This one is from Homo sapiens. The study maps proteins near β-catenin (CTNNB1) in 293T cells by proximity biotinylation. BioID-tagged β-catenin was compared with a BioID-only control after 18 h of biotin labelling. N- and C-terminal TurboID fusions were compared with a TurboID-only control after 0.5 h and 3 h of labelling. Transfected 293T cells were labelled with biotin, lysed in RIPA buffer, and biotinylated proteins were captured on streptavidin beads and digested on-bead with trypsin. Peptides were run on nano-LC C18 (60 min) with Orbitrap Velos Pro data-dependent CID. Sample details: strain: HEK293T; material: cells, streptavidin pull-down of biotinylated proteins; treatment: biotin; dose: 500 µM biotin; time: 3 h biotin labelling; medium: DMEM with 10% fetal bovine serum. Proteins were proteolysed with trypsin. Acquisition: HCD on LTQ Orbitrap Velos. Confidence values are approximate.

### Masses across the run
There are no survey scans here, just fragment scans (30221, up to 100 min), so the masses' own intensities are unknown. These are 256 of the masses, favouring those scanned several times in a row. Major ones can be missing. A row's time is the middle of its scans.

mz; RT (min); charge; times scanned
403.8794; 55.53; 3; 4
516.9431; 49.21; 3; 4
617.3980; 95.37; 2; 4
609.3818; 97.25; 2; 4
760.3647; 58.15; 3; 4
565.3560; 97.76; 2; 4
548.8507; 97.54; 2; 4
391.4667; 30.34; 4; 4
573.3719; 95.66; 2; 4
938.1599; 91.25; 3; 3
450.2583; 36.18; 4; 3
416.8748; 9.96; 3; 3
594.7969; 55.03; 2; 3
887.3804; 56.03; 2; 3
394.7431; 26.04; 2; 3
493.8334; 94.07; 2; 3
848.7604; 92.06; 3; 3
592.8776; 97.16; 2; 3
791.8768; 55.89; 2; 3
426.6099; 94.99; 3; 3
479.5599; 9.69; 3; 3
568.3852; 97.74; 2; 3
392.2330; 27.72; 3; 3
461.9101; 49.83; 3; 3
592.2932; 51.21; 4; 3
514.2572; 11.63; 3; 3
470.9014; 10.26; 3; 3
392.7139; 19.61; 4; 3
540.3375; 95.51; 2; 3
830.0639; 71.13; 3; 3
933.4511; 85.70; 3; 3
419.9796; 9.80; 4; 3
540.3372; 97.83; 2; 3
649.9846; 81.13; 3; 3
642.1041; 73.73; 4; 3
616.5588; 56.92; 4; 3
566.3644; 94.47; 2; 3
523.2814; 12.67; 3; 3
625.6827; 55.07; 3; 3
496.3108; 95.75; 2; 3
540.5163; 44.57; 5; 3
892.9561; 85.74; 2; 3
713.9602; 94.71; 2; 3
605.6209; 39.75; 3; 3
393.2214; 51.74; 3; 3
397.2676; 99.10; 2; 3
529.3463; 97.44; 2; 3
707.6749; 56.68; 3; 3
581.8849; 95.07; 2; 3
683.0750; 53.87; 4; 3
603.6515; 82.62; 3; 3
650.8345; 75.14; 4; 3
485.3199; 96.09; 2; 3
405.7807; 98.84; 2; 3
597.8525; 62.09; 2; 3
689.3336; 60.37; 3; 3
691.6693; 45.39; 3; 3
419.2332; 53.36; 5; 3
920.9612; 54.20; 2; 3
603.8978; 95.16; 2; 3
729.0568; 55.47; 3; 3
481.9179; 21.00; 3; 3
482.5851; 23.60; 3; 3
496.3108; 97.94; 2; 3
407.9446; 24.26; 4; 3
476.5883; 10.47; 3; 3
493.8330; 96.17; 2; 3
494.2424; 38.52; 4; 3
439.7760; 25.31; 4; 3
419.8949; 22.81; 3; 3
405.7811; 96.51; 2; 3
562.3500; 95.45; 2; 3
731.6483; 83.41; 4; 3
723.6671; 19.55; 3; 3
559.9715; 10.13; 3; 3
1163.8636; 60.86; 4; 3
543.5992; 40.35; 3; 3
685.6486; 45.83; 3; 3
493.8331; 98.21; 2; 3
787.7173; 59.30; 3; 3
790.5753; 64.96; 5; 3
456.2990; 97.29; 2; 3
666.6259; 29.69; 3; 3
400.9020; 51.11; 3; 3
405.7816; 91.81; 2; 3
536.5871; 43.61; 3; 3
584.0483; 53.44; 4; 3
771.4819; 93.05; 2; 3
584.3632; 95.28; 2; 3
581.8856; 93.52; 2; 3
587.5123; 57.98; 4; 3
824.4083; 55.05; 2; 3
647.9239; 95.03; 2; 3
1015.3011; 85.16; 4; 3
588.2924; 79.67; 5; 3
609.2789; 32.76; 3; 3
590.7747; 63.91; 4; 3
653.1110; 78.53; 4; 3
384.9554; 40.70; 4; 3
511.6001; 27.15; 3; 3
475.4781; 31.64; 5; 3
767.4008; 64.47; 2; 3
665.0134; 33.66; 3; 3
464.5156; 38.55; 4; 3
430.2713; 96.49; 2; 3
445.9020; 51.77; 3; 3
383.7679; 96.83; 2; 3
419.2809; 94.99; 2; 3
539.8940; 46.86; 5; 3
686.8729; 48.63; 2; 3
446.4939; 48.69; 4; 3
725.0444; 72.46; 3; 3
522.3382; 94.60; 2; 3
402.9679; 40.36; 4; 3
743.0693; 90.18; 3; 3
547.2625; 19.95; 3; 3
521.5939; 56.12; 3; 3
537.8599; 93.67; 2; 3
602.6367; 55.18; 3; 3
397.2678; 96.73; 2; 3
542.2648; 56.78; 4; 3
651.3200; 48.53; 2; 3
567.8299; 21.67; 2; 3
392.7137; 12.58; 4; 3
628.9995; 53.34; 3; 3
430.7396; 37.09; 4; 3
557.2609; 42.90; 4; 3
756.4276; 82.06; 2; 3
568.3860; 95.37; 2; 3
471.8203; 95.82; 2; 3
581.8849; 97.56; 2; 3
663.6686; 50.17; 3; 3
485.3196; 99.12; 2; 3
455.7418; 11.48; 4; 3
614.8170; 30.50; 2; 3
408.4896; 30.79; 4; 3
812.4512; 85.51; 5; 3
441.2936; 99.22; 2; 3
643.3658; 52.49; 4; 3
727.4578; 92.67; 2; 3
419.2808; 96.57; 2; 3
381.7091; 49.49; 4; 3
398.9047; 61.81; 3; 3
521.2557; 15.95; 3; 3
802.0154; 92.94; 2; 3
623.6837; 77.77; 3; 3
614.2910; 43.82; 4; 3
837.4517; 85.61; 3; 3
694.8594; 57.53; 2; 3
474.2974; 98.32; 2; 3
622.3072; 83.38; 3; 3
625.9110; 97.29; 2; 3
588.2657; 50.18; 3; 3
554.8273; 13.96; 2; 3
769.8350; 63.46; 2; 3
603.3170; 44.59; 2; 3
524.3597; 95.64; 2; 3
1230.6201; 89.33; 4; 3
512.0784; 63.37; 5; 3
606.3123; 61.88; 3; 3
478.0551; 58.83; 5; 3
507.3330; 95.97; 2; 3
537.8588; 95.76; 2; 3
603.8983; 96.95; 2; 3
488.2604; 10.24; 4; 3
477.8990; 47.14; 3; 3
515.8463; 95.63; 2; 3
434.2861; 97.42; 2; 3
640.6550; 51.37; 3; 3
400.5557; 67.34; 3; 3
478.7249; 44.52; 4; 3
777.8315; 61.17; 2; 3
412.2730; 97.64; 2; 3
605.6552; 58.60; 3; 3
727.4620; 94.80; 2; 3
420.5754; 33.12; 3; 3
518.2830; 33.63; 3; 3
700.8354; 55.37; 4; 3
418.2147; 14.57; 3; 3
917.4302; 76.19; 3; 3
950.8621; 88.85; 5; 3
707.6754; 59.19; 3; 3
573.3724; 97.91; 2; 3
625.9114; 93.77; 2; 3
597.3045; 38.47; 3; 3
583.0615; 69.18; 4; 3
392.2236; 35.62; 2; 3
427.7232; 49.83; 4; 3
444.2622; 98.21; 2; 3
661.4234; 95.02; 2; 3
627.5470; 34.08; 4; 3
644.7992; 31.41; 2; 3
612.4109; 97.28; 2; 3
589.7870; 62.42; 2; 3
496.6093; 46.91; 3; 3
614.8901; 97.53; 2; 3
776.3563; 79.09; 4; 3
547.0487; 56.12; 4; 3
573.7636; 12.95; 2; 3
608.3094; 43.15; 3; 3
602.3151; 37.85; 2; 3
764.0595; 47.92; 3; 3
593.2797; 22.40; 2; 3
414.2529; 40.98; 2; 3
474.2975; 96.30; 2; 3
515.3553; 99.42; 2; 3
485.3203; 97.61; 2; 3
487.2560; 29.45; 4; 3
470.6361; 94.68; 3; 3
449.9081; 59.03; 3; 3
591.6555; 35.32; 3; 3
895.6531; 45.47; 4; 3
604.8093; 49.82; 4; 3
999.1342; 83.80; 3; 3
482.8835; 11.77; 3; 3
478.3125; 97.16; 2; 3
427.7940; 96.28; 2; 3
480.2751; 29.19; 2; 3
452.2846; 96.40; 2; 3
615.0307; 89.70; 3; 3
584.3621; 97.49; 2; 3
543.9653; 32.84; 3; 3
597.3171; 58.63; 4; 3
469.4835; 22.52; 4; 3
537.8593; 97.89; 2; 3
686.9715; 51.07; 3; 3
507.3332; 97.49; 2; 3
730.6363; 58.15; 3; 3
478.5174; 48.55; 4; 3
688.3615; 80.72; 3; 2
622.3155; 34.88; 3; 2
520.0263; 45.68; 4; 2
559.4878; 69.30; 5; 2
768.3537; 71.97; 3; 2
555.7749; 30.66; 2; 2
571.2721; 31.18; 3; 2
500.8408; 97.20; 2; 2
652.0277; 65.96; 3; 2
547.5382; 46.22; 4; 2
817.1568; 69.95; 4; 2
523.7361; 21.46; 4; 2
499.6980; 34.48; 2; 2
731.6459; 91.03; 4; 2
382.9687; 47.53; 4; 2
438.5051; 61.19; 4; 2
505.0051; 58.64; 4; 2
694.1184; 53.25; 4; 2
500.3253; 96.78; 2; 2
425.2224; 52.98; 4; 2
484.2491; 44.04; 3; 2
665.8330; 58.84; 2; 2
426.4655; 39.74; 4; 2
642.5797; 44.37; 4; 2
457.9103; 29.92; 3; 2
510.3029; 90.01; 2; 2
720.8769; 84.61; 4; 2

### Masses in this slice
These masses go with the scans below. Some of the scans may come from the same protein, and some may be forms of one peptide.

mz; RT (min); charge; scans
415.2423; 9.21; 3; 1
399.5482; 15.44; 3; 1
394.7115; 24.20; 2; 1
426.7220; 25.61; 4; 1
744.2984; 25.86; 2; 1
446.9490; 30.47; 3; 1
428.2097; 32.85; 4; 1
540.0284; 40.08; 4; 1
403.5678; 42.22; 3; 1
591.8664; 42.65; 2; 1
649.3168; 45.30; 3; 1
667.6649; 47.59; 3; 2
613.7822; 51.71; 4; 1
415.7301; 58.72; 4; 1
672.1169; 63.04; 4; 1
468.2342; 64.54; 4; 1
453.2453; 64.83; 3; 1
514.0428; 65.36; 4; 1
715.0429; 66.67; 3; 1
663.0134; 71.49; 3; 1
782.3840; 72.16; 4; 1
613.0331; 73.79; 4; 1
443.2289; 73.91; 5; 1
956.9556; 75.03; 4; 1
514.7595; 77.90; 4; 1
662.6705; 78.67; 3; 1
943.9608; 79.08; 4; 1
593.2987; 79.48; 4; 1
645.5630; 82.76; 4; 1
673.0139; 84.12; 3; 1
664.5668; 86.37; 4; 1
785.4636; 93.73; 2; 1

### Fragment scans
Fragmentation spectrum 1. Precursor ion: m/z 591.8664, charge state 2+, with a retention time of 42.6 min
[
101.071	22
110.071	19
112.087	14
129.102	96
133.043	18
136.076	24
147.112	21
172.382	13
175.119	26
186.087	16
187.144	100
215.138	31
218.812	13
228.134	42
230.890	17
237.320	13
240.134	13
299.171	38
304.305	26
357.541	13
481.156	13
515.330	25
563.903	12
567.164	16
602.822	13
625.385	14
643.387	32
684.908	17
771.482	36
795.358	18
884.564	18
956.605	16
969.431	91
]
Identified fragments:
ion	m/z
y1	175.119
y4	515.330
y5	643.387
y6	771.482
y7	884.564
b2	228.134
b3	299.171
Q immonium	101.071
R-17 immonium	112.087
ID: INALKQLQVR, probability 0.99
Source protein: Nucleosome assembly protein 1-like 4 (NAP1L4, Q99733)

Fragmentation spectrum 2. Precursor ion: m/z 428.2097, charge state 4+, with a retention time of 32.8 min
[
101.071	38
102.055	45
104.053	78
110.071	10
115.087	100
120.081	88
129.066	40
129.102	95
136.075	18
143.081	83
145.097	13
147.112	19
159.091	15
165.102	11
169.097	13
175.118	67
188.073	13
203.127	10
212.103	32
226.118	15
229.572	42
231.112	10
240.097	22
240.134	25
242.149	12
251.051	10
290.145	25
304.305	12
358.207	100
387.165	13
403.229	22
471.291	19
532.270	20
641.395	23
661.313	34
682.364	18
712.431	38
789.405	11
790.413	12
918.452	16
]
Identified fragments:
ion	m/z
y1	175.118
y2	290.145
y3	403.229
y4	532.270
y5	661.313
y6	789.405
y7	918.452
Q immonium	101.071
E immonium	102.055
M immonium	104.053
F immonium	120.081
y6 13C	790.413
ID: MEQFQKEKEELDR, probability 0.99
Source protein: Hsp90 co-chaperone Cdc37 (CDC37, Q16543)

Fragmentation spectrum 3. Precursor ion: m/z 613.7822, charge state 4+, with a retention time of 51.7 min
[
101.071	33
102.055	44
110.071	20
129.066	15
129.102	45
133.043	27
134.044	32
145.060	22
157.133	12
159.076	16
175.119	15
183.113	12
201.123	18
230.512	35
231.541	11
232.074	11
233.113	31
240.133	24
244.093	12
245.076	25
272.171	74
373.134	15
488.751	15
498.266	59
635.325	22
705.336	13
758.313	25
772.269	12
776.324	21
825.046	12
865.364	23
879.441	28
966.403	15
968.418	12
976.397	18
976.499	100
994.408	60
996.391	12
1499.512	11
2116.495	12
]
Identified fragments:
ion	m/z
y1	175.119
y2	272.171
y4	498.266
y5	635.325
y7	879.441
y8	976.499
y8^2	488.751
b7	776.324
b2-18	240.133
b7-18	758.313
a1	102.055
int(GA)	129.066
int(SG)	145.060
int(SA)	159.076
int(LS-18)	183.113
int(LS)	201.123
int(AC[Carbamidomethyl])	232.074
int(GAD)	244.093
int(DE)	245.076
int(DEQ)	373.134
int(PPFHPE)	705.336
Q immonium	101.071
H immonium	110.071
C(cam) immonium	133.043
ID: EKESAC[Carbamidomethyl]ALSGADEQPPFHPEPR, probability 0.90
Source protein: Homeobox protein Hox-B6 (HOXB6, P17509)

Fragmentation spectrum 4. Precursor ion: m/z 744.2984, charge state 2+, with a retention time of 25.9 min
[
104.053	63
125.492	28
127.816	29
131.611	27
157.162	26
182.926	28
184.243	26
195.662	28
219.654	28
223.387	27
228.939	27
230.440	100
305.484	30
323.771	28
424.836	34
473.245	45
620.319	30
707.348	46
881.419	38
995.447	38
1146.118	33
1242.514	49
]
Identified fragments:
ion	m/z
y5	473.245
y6	620.319
y7	707.348
y9	881.419
y10	995.447
y12	1242.514
M immonium	104.053
ID: MNSC[Carbamidomethyl]NSSSFGPSGR, probability 0.90
Source protein: Homeobox protein Hox-B6 (HOXB6, P17509)

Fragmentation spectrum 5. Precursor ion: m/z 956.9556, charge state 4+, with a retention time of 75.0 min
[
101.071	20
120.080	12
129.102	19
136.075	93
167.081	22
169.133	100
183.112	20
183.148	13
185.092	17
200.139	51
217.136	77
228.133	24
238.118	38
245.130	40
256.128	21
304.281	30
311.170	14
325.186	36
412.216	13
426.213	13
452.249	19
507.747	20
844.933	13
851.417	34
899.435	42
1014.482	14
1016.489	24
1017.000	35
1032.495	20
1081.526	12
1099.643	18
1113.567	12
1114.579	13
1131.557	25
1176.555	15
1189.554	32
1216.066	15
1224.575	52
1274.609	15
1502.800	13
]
Identified fragments:
ion	m/z
y9	1099.643
y17^2	1016.489
y19^2	1131.557
y21^2	1224.575
b2	245.130
b11	1113.567
y1-18	129.102
y21-17^2	1216.066
a2	217.136
int(PSA-18)	238.118
int(PSA)	256.128
int(PVN)	311.170
int(PVNT)	412.216
int(PSAPV)	452.249
Q immonium	101.071
Y immonium	136.075
b11 13C	1114.579
ID: LMPSAPVNTTTYVADTESEQADTWDLSERPKEIK picked at isotope +2, probability 0.30 or LMPSAPVN[Deamidated]TTTYVADTESEQADTWDLSERPKEIK picked at isotope +1, probability 0.20 or LMPSAPVNTTTYVADTESEQ[Deamidated]ADTWDLSERPKEIK picked at isotope +1, probability 0.05
The extra dalton could be deamidation or an isotope peak.
Source protein: Nibrin (NBN, O60934), if the peptide is right

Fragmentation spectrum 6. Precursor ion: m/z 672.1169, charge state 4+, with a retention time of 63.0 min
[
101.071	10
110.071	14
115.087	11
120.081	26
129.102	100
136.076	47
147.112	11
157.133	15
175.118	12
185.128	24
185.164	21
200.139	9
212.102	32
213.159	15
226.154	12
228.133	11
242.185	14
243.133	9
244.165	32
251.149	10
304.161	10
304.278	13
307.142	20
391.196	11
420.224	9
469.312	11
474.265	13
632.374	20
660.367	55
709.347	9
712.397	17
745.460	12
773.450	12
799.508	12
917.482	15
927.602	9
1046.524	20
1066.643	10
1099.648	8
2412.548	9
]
Identified fragments:
ion	m/z
y1	147.112
y4	474.265
y6	660.367
y7	773.450
b2	242.185
b4	469.312
b5	632.374
b6	745.460
y1-18	129.102
b4-18^2	226.154
int(QVY)	391.196
Q immonium	101.071
Y immonium	136.076
ID: LKQVYIPNYNKPNPNQISVNNVK picked at isotope +1, probability 0.60 or LKQVYIPNYN[Deamidated]KPNPNQISVNNVK, probability 0.10 or LKQVYIPNYNKPNPN[Deamidated]QISVNNVK, probability 0.05 or LKQVYIPN[Deamidated]YNKPNPNQISVNNVK, probability 0.05
The extra dalton could be deamidation or an isotope peak.
Source protein: Metastasis-associated protein MTA1 (MTA1, Q13330), if the peptide is right

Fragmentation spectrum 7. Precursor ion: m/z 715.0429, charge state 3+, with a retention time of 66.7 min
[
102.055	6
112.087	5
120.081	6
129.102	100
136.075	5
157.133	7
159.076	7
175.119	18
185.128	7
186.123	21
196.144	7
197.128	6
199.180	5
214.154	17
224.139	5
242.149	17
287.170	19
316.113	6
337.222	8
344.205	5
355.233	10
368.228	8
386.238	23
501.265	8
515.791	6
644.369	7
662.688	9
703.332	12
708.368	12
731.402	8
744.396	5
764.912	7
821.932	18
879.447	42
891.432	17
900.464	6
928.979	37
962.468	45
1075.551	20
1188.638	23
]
Identified fragments:
ion	m/z
y1	175.119
y5^2	344.205
y8^2	515.791
y12^2	708.368
y13^2	764.912
y14^2	821.932
y15^2	879.447
y16^2	928.979
b2	159.076
b3	287.170
b4	386.238
b5	501.265
y7-17	900.464
b4-18	368.228
E immonium	102.055
R-17 immonium	112.087
ID: TGKVDNIQAGELTEGIWRR, probability 0.99
Source protein: FACT complex subunit SSRP1 (SSRP1, Q08945)

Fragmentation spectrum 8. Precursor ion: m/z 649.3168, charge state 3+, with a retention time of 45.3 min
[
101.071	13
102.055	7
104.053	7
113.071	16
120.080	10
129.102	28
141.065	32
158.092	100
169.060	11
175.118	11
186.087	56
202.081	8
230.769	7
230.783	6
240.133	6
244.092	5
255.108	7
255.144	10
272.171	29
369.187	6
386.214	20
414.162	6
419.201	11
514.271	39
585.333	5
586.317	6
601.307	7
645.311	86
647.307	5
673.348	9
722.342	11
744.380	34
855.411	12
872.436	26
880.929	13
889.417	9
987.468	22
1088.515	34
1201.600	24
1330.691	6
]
Identified fragments:
ion	m/z
y1	175.118
y2	272.171
y3	386.214
y4	514.271
y5	645.311
y6	744.380
y7	872.436
y8	987.468
y9	1088.515
y10	1201.600
y10^2	601.307
y15^2	880.929
b2	186.087
y2-17	255.144
y3-17	369.187
y7-17	855.411
b2-17	169.060
b3-18	255.108
a2	158.092
int(SN)	202.081
int(DQ)	244.092
Q immonium	101.071
E immonium	102.055
M immonium	104.053
ID: NASNTEKLTDQVMQNPR, probability 0.99
Source protein: Nucleosome assembly protein 1-like 4 (NAP1L4, Q99733)

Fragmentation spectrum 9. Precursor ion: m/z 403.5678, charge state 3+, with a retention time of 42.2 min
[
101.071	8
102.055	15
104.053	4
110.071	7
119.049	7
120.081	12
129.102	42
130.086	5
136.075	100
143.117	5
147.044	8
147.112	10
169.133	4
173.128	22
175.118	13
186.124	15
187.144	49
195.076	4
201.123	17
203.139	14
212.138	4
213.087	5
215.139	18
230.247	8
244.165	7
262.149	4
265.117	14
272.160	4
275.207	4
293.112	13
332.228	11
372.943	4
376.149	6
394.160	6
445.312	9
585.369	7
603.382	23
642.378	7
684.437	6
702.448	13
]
Identified fragments:
ion	m/z
y1	147.112
y2	275.207
y3	332.228
y4	445.312
y6	603.382
y7	702.448
b2	293.112
b3	394.160
y1-18	129.102
y1-17	130.086
y6-18	585.369
y7-18	684.437
b3-18	376.149
a2	265.117
int(GK)	186.124
int(TL-28)	187.144
int(TL)	215.139
int(GTI)	272.160
E immonium	102.055
Y immonium	136.075
ID: YETLVGTIGKK, probability 0.99
Source protein: M-phase phosphoprotein 6 (MPHOSPH6, Q99547)

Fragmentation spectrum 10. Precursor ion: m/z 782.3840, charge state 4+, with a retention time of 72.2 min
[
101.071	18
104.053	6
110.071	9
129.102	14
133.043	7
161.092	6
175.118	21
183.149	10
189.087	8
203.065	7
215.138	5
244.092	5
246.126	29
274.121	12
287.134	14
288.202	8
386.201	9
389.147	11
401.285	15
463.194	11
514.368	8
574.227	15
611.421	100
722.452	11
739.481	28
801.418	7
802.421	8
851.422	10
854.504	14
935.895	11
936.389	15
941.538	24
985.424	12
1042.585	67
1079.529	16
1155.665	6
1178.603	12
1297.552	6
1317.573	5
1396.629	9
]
Identified fragments:
ion	m/z
y1	175.118
y2	288.202
y3	401.285
y4	514.368
y5	611.421
y6	739.481
y7	854.504
y8	941.538
y9	1042.585
y10	1155.665
b2	274.121
b3	389.147
b5	574.227
b11	1317.573
b16^2	935.895
b17^2	985.424
y6-17	722.452
b23-17^2	1297.552
a1	133.043
a2	246.126
int(TS-28)	161.092
int(TS)	189.087
int(SD)	203.065
int(IT)	215.138
int(DQ)	244.092
Q immonium	101.071
M immonium	104.053
H immonium	110.071
b16^2 13C	936.389
ID: C[Carbamidomethyl]LDGQPMKC[Carbamidomethyl]NLHMNGNVITSDQPILLR picked at isotope +2, probability 0.90 or C[Carbamidomethyl]LDGQPMKC[Carbamidomethyl]NLHMN[Deamidated]GNVITSDQPILLR picked at isotope +1, probability 0.05
The extra dalton could be deamidation or an isotope peak.
Source protein: Polymerase delta-interacting protein 3 (POLDIP3, Q9BY77)

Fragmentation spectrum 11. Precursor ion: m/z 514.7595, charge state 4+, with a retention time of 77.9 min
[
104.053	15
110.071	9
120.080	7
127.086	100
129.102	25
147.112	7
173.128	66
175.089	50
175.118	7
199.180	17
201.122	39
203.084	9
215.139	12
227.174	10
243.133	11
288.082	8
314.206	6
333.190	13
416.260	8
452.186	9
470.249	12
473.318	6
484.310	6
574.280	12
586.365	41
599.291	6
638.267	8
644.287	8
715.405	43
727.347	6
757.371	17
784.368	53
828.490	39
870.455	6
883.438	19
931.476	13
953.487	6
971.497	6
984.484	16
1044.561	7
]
Identified fragments:
ion	m/z
y1	147.112
y2	333.190
y3	470.249
y4	599.291
y5	727.347
y6	784.368
y7	883.438
y8	984.484
b2	203.084
y1-18	129.102
a2	175.089
int(DDG)	288.082
int(LTV)	314.206
int(GQEH)	452.186
int(KELL)	484.310
M immonium	104.053
H immonium	110.071
ID: AMDDGVKELLTVGQEHWK, probability 0.99
Source protein: Sorting nexin-9 (SNX9, Q9Y5X1)

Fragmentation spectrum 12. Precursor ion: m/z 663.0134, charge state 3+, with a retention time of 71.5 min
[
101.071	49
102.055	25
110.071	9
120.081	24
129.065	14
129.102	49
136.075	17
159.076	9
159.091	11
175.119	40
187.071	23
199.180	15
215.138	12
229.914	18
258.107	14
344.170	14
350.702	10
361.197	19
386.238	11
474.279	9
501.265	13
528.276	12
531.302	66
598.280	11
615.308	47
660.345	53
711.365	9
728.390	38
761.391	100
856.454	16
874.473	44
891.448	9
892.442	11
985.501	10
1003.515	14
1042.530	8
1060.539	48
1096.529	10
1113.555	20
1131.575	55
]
Relative to scan 7, the neutral mass is about 156.09 Da lighter. Recurring here: that scan's b2, b4, b5 and y1.
Identified fragments:
ion	m/z
y1	175.119
y2	361.197
y3	474.279
y4	531.302
y5	660.345
y6	761.391
y7	874.473
y8	1003.515
y9	1060.539
y10	1131.575
b2	159.076
b4	386.238
b5	501.265
b6	615.308
b7	728.390
b8	856.454
b11	1113.555
y2-17	344.170
y8-18	985.501
y9-18	1042.530
b6-17	598.280
b7-17	711.365
b11-17	1096.529
int(AG)	129.065
int(GE)	187.071
int(LT)	215.138
int(AGE)	258.107
Q immonium	101.071
E immonium	102.055
W immonium	159.091
ID: TGKVDNIQAGELTEGIWR, probability 0.99
Source protein: FACT complex subunit SSRP1 (SSRP1, Q08945)

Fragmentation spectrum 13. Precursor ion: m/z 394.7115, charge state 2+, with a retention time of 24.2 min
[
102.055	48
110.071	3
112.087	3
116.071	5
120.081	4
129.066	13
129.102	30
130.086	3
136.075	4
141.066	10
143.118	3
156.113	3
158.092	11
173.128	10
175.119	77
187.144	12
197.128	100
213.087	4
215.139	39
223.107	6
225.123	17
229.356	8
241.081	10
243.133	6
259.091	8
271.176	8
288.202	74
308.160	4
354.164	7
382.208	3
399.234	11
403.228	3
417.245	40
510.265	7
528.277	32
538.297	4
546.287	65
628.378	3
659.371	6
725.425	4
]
Identified fragments:
ion	m/z
y4	417.245
y5	546.287
y6	659.371
b2	243.133
y1-18	129.102
y1-17	130.086
y4-18	399.234
y5-18	528.277
b2-18	225.123
b3-18	354.164
a1	102.055
a2	215.139
ID: ELEAAQK, probability 0.95
Source protein: Importin subunit beta-1 (KPNB1, Q14974) (or a close relative)

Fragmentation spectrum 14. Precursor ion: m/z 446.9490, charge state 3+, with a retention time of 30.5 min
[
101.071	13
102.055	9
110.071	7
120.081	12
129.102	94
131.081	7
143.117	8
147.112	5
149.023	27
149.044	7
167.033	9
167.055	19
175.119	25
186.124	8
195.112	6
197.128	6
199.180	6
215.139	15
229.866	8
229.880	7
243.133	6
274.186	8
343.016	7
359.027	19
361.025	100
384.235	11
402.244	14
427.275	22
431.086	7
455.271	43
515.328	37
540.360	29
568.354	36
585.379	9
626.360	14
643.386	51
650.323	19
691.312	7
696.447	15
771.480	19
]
Compared with scan 1, the neutral mass is about 156.11 Da heavier. Recurring here: that scan's y1, y4, y5 and y6. Shifted by that mass: scan 1's b2 to 384.235 (b3 here), b3 to 455.271 (b4 here).
Identified fragments:
ion	m/z
y1	175.119
y2	274.186
y3	402.244
y4	515.328
y5	643.386
y6	771.480
b3	384.235
b4	455.271
b5	568.354
b6	696.447
y5-17	626.360
a4	427.275
a5	540.360
Q immonium	101.071
ID: RINALKQLQVR, probability 0.99
Source protein: Nucleosome assembly protein 1-like 4 (NAP1L4, Q99733)

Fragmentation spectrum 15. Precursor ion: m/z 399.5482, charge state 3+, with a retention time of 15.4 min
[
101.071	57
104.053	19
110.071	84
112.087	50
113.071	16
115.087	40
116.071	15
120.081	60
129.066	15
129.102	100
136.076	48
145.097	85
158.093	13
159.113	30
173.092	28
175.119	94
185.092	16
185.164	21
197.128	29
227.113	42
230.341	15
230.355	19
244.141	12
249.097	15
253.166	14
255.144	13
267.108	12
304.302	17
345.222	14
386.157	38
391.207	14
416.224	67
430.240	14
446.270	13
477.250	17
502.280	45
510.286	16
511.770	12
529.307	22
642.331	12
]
Identified fragments:
ion	m/z
y1	175.119
y4	416.224
y8^2	477.250
b2	244.141
b3	391.207
y1-17	158.093
y6-17	642.331
b2-17	227.113
R-17 immonium	112.087
F immonium	120.081
ID: SRFFSRPSGR, probability 0.90
Source protein: RRP12-like protein (RRP12, Q5JTH9)

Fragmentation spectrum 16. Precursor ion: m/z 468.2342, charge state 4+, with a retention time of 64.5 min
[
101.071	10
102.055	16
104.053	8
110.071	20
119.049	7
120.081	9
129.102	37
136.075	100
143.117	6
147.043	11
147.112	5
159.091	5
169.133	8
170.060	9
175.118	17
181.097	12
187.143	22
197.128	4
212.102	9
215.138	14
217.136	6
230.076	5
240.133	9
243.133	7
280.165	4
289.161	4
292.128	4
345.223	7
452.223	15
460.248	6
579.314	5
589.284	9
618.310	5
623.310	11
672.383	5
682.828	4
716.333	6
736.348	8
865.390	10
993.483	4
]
Identified fragments:
ion	m/z
y1	175.118
y2	289.161
y3	452.223
y4	589.284
y5	736.348
y6	865.390
y7	993.483
y9^2	618.310
y10^2	682.828
b2	292.128
int(TL-28)	187.143
int(TL-18)	197.128
int(TL)	215.138
int(LE)	243.133
Q immonium	101.071
E immonium	102.055
H immonium	110.071
F immonium	120.081
Y immonium	136.075
ID: YQTLELEKEFHYNR, probability 0.99
Source protein: Homeobox protein Hox-B6 (HOXB6, P17509) (or a close relative)

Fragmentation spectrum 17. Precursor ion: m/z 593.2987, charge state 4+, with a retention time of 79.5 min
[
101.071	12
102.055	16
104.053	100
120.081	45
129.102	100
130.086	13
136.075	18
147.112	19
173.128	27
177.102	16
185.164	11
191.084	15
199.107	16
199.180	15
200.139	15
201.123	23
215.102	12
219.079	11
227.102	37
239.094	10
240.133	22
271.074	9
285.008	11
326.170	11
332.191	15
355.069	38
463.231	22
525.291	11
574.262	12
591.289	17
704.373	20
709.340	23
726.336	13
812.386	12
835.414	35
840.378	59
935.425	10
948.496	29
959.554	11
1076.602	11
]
Identified fragments:
ion	m/z
y1	147.112
y3	332.191
y4	463.231
y5	591.289
y6	704.373
y7	835.414
y8	948.496
b2	219.079
b6	726.336
b7	840.378
y1-18	129.102
y1-17	130.086
y2-18	200.139
y2-17	201.123
y5-17	574.262
a2	191.084
a7	812.386
int(PE-28)	199.107
int(PE)	227.102
int(PEV)	326.170
Q immonium	101.071
E immonium	102.055
M immonium	104.053
F immonium	120.081
ID: MSFRGFNPEVEKLMLQMNAK, probability 0.99
Source protein: M-phase phosphoprotein 6 (MPHOSPH6, Q99547)

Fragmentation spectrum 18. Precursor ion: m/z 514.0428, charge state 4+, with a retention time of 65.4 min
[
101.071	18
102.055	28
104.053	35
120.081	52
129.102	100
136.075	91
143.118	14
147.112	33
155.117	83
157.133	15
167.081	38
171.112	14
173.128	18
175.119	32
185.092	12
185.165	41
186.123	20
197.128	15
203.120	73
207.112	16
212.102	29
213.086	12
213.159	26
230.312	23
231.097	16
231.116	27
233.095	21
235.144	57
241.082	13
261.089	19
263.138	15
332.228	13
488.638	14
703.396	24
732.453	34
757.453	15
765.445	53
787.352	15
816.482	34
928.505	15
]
Identified fragments:
ion	m/z
y1	147.112
y3	332.228
y7	757.453
y13^2	732.453
y13^3	488.638
b2	231.116
y1-18	129.102
a2	203.120
Q immonium	101.071
E immonium	102.055
M immonium	104.053
ID: VMEETPNILRIPTQVGKK, probability 0.90
Source protein: Rab11 family-interacting protein 1 (RAB11FIP1, Q6WKZ4)

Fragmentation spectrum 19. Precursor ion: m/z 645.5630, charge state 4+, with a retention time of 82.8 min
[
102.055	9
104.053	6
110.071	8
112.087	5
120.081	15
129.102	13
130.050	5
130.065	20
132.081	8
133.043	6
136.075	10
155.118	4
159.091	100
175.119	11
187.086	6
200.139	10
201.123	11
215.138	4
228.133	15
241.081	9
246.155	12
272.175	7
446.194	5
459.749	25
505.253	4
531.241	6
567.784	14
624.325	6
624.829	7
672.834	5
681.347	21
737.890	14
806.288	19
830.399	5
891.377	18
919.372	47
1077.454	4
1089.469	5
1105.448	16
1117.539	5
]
Identified fragments:
ion	m/z
y1	175.119
y8^2	459.749
y10^2	567.784
y11^2	624.325
y12^2	681.347
y13^2	737.890
b6	806.288
b7	919.372
b8	1105.448
y4-17	531.241
y10-17	1117.539
y12-17^2	672.834
a1	133.043
a7	891.377
a8	1077.454
int(NL-28)	200.139
int(SI)	201.123
int(LT)	215.138
int(NL)	228.133
E immonium	102.055
M immonium	104.053
R-17 immonium	112.087
W immonium	159.091
y11^2 13C	624.829
ID: C[Carbamidomethyl]DMRENLWLNLTDGSILC[Carbamidomethyl]GRR, probability 0.90
Source protein: Ubiquitin carboxyl-terminal hydrolase 5 (USP5, P45974)

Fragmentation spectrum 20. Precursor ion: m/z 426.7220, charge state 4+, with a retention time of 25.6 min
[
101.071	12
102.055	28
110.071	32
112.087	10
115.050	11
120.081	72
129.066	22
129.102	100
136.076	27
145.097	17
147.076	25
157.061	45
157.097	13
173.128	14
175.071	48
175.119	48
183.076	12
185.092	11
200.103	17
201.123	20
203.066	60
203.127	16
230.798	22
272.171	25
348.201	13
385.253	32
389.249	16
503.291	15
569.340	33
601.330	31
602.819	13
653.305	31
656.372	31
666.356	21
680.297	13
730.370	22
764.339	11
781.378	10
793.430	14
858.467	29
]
Identified fragments:
ion	m/z
y1	175.119
y2	272.171
y3	385.253
y5	601.330
y6	730.370
y7	858.467
y10^2	602.819
b2	201.123
a2	173.128
E immonium	102.055
R-17 immonium	112.087
ID: LSDSPSMKKESELPR, probability 0.99
Source protein: Polymerase delta-interacting protein 3 (POLDIP3, Q9BY77)

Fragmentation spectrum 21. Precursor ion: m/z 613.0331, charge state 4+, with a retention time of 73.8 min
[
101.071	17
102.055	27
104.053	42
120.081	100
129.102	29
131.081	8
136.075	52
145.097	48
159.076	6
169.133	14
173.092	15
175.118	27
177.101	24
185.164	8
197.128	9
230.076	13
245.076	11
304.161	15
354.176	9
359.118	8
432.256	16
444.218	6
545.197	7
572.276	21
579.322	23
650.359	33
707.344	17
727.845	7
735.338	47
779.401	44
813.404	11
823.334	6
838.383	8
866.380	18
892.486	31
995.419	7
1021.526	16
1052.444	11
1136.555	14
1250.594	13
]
Identified fragments:
ion	m/z
y1	175.118
y2	304.161
y3	432.256
y4	579.322
y5	650.359
y6	779.401
y7	892.486
y8	1021.526
y9	1136.555
y10	1250.594
y12^2	727.845
b2	173.092
b4	444.218
b5	572.276
b6	735.338
b7	866.380
b8	995.419
b9	1052.444
a2	145.097
a6	707.344
a7	838.383
int(ND)	230.076
int(DE)	245.076
int(NDE)	359.118
Q immonium	101.071
E immonium	102.055
M immonium	104.053
F immonium	120.081
Y immonium	136.075
ID: TADRQYMEGFNDELEAFKER, probability 0.99
Source protein: Hsp90 co-chaperone Cdc37 (CDC37, Q16543)

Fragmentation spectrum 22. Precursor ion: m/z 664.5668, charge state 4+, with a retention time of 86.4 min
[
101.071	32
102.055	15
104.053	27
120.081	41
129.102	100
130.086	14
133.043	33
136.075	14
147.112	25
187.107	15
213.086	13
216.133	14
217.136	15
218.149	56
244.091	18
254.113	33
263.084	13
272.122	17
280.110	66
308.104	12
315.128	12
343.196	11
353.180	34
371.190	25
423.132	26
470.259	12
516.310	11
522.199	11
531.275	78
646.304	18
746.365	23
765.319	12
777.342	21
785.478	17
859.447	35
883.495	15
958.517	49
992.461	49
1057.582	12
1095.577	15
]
Identified fragments:
ion	m/z
y1	147.112
y2	218.149
y5	531.275
y6	646.304
y7	777.342
b2	308.104
b3	423.132
b4	522.199
b6	765.319
y1-18	129.102
y1-17	130.086
a1	133.043
a2	280.110
int(DP)	213.086
int(SK)	216.133
int(QD)	244.091
int(QDA)	315.128
int(DVK)	343.196
Q immonium	101.071
M immonium	104.053
F immonium	120.081
ID: C[Carbamidomethyl]FDVKDVQMLQDAISKMDPTDAK, probability 0.90
Source protein: Hsp90 co-chaperone Cdc37 (CDC37, Q16543)

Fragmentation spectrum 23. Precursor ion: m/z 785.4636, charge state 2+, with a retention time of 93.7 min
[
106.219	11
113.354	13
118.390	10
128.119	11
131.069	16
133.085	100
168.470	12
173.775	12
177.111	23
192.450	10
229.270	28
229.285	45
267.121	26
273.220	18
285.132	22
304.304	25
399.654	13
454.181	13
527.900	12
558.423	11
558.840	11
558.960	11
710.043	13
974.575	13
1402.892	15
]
Identified fragments:
ion	m/z
y9	974.575
ID: IGQLPSELGSLSKLK, probability 0.55
Source protein: Leucine-rich repeat and IQ domain-containing protein 4 (LRRIQ4, A6NIV6), if the peptide is right

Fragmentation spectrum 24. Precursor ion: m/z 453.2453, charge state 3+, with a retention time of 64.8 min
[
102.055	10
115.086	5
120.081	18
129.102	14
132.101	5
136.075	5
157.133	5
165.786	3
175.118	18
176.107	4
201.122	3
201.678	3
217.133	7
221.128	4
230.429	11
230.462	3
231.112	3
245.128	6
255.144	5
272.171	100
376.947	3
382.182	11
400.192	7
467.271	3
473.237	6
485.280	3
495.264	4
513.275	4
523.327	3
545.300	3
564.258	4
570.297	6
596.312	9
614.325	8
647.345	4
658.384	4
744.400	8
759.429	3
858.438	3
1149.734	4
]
Identified fragments:
ion	m/z
y1	175.118
y2	272.171
y5	647.345
y6	744.400
b3	400.192
b4	513.275
b5	614.325
b7	858.438
y2-17	255.144
b3-18	382.182
b4-18	495.264
b5-18	596.312
a1	102.055
a4	485.280
int(PF-28)	217.133
int(PF)	245.128
int(PFLD)	473.237
F immonium	120.081
ID: ENRLTPFLDPR, probability 0.99
Source protein: Integrator complex subunit 13 (INTS13, Q9NVM9)

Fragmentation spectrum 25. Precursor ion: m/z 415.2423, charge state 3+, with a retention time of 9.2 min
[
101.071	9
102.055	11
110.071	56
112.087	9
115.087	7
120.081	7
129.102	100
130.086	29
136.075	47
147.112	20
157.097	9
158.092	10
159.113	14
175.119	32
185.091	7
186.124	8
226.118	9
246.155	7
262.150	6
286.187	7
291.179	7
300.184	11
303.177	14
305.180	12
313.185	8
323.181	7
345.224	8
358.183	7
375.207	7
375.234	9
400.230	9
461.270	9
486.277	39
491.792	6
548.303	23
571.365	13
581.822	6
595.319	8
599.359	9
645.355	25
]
Identified fragments:
ion	m/z
y1	147.112
y3	305.180
y5	461.270
y6	548.303
y7	645.355
y7^2	323.181
b4	358.183
b5	486.277
b6	599.359
b6^2	300.184
y1-18	129.102
y1-17	130.086
b6-18^2	291.179
a6	571.365
R-17 immonium	112.087
ID: GRSGKLPSGVSAK, probability 0.99
Source protein: RRP12-like protein (RRP12, Q5JTH9)

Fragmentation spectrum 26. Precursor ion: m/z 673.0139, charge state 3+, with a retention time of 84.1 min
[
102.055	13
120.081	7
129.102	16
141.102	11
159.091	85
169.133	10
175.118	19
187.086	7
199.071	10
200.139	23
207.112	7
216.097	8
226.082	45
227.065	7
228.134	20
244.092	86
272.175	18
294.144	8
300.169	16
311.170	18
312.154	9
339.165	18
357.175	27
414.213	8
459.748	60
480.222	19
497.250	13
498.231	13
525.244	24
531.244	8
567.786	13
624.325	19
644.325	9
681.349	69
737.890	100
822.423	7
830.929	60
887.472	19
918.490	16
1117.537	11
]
Against scan 19, this peptide measures about 562.20 Da lighter. Recurring here: that scan's y1, y8^2, y10^2, y11^2, y12^2 and y13^2. Moved by the same mass: that scan's b6 to 244.092 (b2 here), b7 to 357.175 (b3 here).
Identified fragments:
ion	m/z
y1	175.118
y8	918.490
y8^2	459.748
y10^2	567.786
y11^2	624.325
y12^2	681.349
y13^2	737.890
y14^2	830.929
y15^2	887.472
b2	244.092
b3	357.175
y4-17	531.244
y5-17	644.325
y10-17	1117.537
y14-17^2	822.423
b2-18	226.082
b2-17	227.065
b3-18	339.165
b4-18	525.244
a1	102.055
a2	216.097
int(NL-28)	200.139
int(NL)	228.134
int(LW-28)	272.175
int(LW)	300.169
int(NLW)	414.213
W immonium	159.091
ID: ENLWLNLTDGSILC[Carbamidomethyl]GRR, probability 0.99
Source protein: Ubiquitin carboxyl-terminal hydrolase 5 (USP5, P45974)

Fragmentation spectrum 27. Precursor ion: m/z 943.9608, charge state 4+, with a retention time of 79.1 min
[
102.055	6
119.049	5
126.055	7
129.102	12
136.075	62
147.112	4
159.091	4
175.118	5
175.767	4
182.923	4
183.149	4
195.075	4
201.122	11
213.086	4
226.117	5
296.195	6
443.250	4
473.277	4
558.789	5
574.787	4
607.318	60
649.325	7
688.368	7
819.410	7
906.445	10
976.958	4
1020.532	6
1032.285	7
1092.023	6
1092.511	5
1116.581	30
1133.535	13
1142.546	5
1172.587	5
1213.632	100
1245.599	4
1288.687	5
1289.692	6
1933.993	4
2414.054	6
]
Identified fragments:
ion	m/z
y1	175.118
y4	473.277
y6	688.368
y7	819.410
y8	906.445
y10	1116.581
y10^2	558.789
y11	1213.632
y11^2	607.318
b2	201.122
b4	443.250
b11	1245.599
b18^2	976.958
b20^2	1092.023
b21^2	1142.546
b3-18	296.195
b21-18^2	1133.535
E immonium	102.055
Y immonium	136.075
ID: ISIESAC[Carbamidomethyl]EKQVHEVGLDGTETYLPPLSMSQNLAR, probability 0.90
Source protein: Mediator of RNA polymerase II transcription subunit 17 (MED17, Q9NVC6)

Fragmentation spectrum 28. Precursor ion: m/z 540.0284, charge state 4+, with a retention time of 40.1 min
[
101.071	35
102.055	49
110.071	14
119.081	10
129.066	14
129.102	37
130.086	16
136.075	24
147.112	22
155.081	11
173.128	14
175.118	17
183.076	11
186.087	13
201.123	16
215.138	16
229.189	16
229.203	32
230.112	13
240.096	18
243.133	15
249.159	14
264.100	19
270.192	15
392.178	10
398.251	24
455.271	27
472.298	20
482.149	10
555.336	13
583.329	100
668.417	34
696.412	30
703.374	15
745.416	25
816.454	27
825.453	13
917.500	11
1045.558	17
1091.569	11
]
Identified fragments:
ion	m/z
y1	147.112
y6	745.416
y7	816.454
y8	917.500
b2	270.192
b3	398.251
b4	455.271
b5	583.329
b6	696.412
b7	825.453
y1-18	129.102
y1-17	130.086
a5	555.336
a6	668.417
Q immonium	101.071
E immonium	102.055
ID: RLQGQLEQGDDTAAERLEK, probability 0.99
Source protein: ATP-binding cassette sub-family F member 1 (ABCF1, Q8NE71)

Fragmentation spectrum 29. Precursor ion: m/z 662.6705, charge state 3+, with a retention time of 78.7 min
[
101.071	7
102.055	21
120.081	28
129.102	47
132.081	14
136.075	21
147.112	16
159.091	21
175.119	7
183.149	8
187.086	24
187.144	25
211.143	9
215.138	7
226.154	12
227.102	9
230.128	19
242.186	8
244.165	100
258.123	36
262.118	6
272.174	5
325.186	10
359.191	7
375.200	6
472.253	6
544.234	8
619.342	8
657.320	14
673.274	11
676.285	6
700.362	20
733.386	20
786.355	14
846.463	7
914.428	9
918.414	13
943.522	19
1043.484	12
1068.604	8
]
Identified fragments:
ion	m/z
y1	147.112
y2	244.165
y3	359.191
y5	619.342
y6	733.386
y7	846.463
y8	943.522
b2	258.123
b9	914.428
b10	1043.484
y1-18	129.102
y2-18	226.154
a2	230.128
int(PL-28)	183.149
int(PL)	211.143
int(EP)	227.102
int(LK)	242.186
int(NF)	262.118
int(PLN)	325.186
int(LNF)	375.200
int(PLNF)	472.253
int(PLNFLD)	700.362
E immonium	102.055
F immonium	120.081
W immonium	159.091
ID: AWLKEGGGDEPLNFLDPK, probability 0.99
Source protein: RRP12-like protein (RRP12, Q5JTH9)

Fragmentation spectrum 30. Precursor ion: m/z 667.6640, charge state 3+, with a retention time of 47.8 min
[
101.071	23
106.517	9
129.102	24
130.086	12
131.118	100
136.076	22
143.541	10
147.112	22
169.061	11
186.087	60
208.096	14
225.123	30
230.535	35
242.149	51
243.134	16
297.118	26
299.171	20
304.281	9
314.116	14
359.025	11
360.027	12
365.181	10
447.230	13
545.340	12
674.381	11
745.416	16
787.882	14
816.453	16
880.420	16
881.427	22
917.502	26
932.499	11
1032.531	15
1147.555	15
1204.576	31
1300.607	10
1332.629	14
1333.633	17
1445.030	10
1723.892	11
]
Against scan 28, the neutral mass is about 156.11 Da lighter. Shared peaks include that scan's y1, y6, y7 and y8.
Identified fragments:
ion	m/z
y1	147.112
y4	545.340
y5	674.381
y6	745.416
y7	816.453
y8	917.502
y9	1032.531
y10	1147.555
y11	1204.576
y12	1332.629
y14^2	787.882
y16^2	880.420
b2	242.149
b3	299.171
y1-18	129.102
y1-17	130.086
b2-17	225.123
Q immonium	101.071
y12 13C	1333.633
ID: LQGQLEQGDDTAAERLEK, probability 0.99
Source protein: ATP-binding cassette sub-family F member 1 (ABCF1, Q8NE71)

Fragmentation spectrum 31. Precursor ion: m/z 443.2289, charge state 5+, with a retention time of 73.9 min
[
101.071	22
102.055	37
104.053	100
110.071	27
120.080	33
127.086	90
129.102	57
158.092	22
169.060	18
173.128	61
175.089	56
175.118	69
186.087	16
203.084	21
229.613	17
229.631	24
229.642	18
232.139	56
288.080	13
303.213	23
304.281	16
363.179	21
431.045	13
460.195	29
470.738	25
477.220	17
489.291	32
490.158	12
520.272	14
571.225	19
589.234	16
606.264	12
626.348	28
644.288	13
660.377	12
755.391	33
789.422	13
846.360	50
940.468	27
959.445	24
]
Relative to scan 11, the neutral mass is about 156.10 Da heavier. The peaks in common include that scan's b2. Moved by the same mass: that scan's y1 to 303.213 (y2 here), y2 to 489.291 (y3 here), y3 to 626.348 (y4 here), y4 to 755.391 (y5 here), y6 to 940.468 (y7 here).
Identified fragments:
ion	m/z
y1	175.118
y2	303.213
y3	489.291
y4	626.348
y5	755.391
y7	940.468
y7^2	470.738
y8^2	520.272
b2	203.084
b5	490.158
b8	846.360
b9	959.445
y1-17	158.092
a2	175.089
int(GQ)	186.087
int(DDG)	288.080
Q immonium	101.071
E immonium	102.055
M immonium	104.053
H immonium	110.071
ID: AMDDGVKELLTVGQEHWKR, probability 0.99
Source protein: Sorting nexin-9 (SNX9, Q9Y5X1)

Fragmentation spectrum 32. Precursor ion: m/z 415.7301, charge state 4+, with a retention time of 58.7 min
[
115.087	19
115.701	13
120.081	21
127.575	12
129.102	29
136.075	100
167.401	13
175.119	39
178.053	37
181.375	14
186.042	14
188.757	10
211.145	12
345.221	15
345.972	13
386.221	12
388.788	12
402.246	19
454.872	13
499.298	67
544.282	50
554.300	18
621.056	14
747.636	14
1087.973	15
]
Identified fragments:
ion	m/z
y1	175.119
y3	402.246
y4	499.298
b5	554.300
int(IP)	211.145
Y immonium	136.075
ID: KGRPDPYAYIPLNR, probability 0.90
Source protein: RRP12-like protein (RRP12, Q5JTH9)

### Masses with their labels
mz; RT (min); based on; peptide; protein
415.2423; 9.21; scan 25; GRSGKLPSGVSAK; RRP12
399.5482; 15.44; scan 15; SRFFSRPSGR; RRP12
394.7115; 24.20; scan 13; ELEAAQK; KPNB1 (or a close relative)
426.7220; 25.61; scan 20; LSDSPSMKKESELPR; POLDIP3
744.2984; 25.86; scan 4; MNSC[Carbamidomethyl]NSSSFGPSGR; HOXB6
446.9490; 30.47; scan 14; RINALKQLQVR; NAP1L4
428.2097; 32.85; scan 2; MEQFQKEKEELDR; CDC37
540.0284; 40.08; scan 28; RLQGQLEQGDDTAAERLEK; ABCF1
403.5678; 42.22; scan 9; YETLVGTIGKK; MPHOSPH6
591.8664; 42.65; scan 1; INALKQLQVR; NAP1L4
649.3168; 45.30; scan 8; NASNTEKLTDQVMQNPR; NAP1L4
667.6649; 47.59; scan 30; LQGQLEQGDDTAAERLEK; ABCF1
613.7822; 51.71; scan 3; EKESAC[Carbamidomethyl]ALSGADEQPPFHPEPR; HOXB6
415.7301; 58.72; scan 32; KGRPDPYAYIPLNR; RRP12
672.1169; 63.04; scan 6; LKQVYIPNYNKPNPNQISVNNVK picked at isotope +1 (uncertain); MTA1, if the peptide is right
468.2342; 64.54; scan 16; YQTLELEKEFHYNR; HOXB6 (or a close relative)
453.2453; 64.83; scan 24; ENRLTPFLDPR; INTS13
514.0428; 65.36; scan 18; VMEETPNILRIPTQVGKK; RAB11FIP1
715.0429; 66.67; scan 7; TGKVDNIQAGELTEGIWRR; SSRP1
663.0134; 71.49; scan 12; TGKVDNIQAGELTEGIWR; SSRP1
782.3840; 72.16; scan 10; C[Carbamidomethyl]LDGQPMKC[Carbamidomethyl]NLHMNGNVITSDQPILLR picked at isotope +2; POLDIP3
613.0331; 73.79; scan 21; TADRQYMEGFNDELEAFKER; CDC37
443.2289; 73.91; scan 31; AMDDGVKELLTVGQEHWKR; SNX9
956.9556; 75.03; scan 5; LMPSAPVNTTTYVADTESEQADTWDLSERPKEIK picked at isotope +2 (only a guess); NBN, if the peptide is right
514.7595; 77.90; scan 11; AMDDGVKELLTVGQEHWK; SNX9
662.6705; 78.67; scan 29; AWLKEGGGDEPLNFLDPK; RRP12
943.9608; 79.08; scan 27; ISIESAC[Carbamidomethyl]EKQVHEVGLDGTETYLPPLSMSQNLAR; MED17
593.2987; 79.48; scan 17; MSFRGFNPEVEKLMLQMNAK; MPHOSPH6
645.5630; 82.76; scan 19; C[Carbamidomethyl]DMRENLWLNLTDGSILC[Carbamidomethyl]GRR; USP5
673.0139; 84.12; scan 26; ENLWLNLTDGSILC[Carbamidomethyl]GRR; USP5
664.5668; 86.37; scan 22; C[Carbamidomethyl]FDVKDVQMLQDAISKMDPTDAK; CDC37
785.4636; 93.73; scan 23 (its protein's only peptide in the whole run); IGQLPSELGSLSKLK (uncertain); LRRIQ4, if the peptide is right (rests on one peptide)

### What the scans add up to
- Scans 1, 8 and 14: 3 peptides of Nucleosome assembly protein 1-like 4 (NAP1L4, Q99733). These scans cover residues 20-36 and 66-76 of its 375 residues.
- Scans 2, 21 and 22: 3 peptides of Hsp90 co-chaperone Cdc37 (CDC37, Q16543). These scans cover residues 40-52, 243-262 and 308-330 of its 378 residues.
- Scans 3, 4 and 16: 3 peptides of Homeobox protein Hox-B6 (HOXB6, P17509). These scans cover residues 83-104, 134-147 and 156-169 of its 224 residues. 1 of the peptides could also come from a close relative.
- Scans 7 and 12: 2 peptides of FACT complex subunit SSRP1 (SSRP1, Q08945). These scans cover residues 37-55 of its 709 residues.
- Scans 9 and 17: 2 peptides of M-phase phosphoprotein 6 (MPHOSPH6, Q99547). These scans cover residues 75-94 and 118-128 of its 160 residues.
- Scans 10 and 20: 2 peptides of Polymerase delta-interacting protein 3 (POLDIP3, Q9BY77). These scans cover residues 338-379 of its 421 residues.
- Scans 11 and 31: 2 peptides of Sorting nexin-9 (SNX9, Q9Y5X1). These scans cover residues 408-426 of its 595 residues.
- Scans 15, 25, 29 and 32: 4 peptides of RRP12-like protein (RRP12, Q5JTH9). These scans cover residues 2-14, 39-48, 1107-1124 and 1245-1258 of its 1297 residues.
- Scans 19 and 26: 2 peptides of Ubiquitin carboxyl-terminal hydrolase 5 (USP5, P45974). These scans cover residues 202-222 of its 858 residues.
- Scans 28 and 30: 2 peptides of ATP-binding cassette sub-family F member 1 (ABCF1, Q8NE71). These scans cover residues 396-414 of its 845 residues.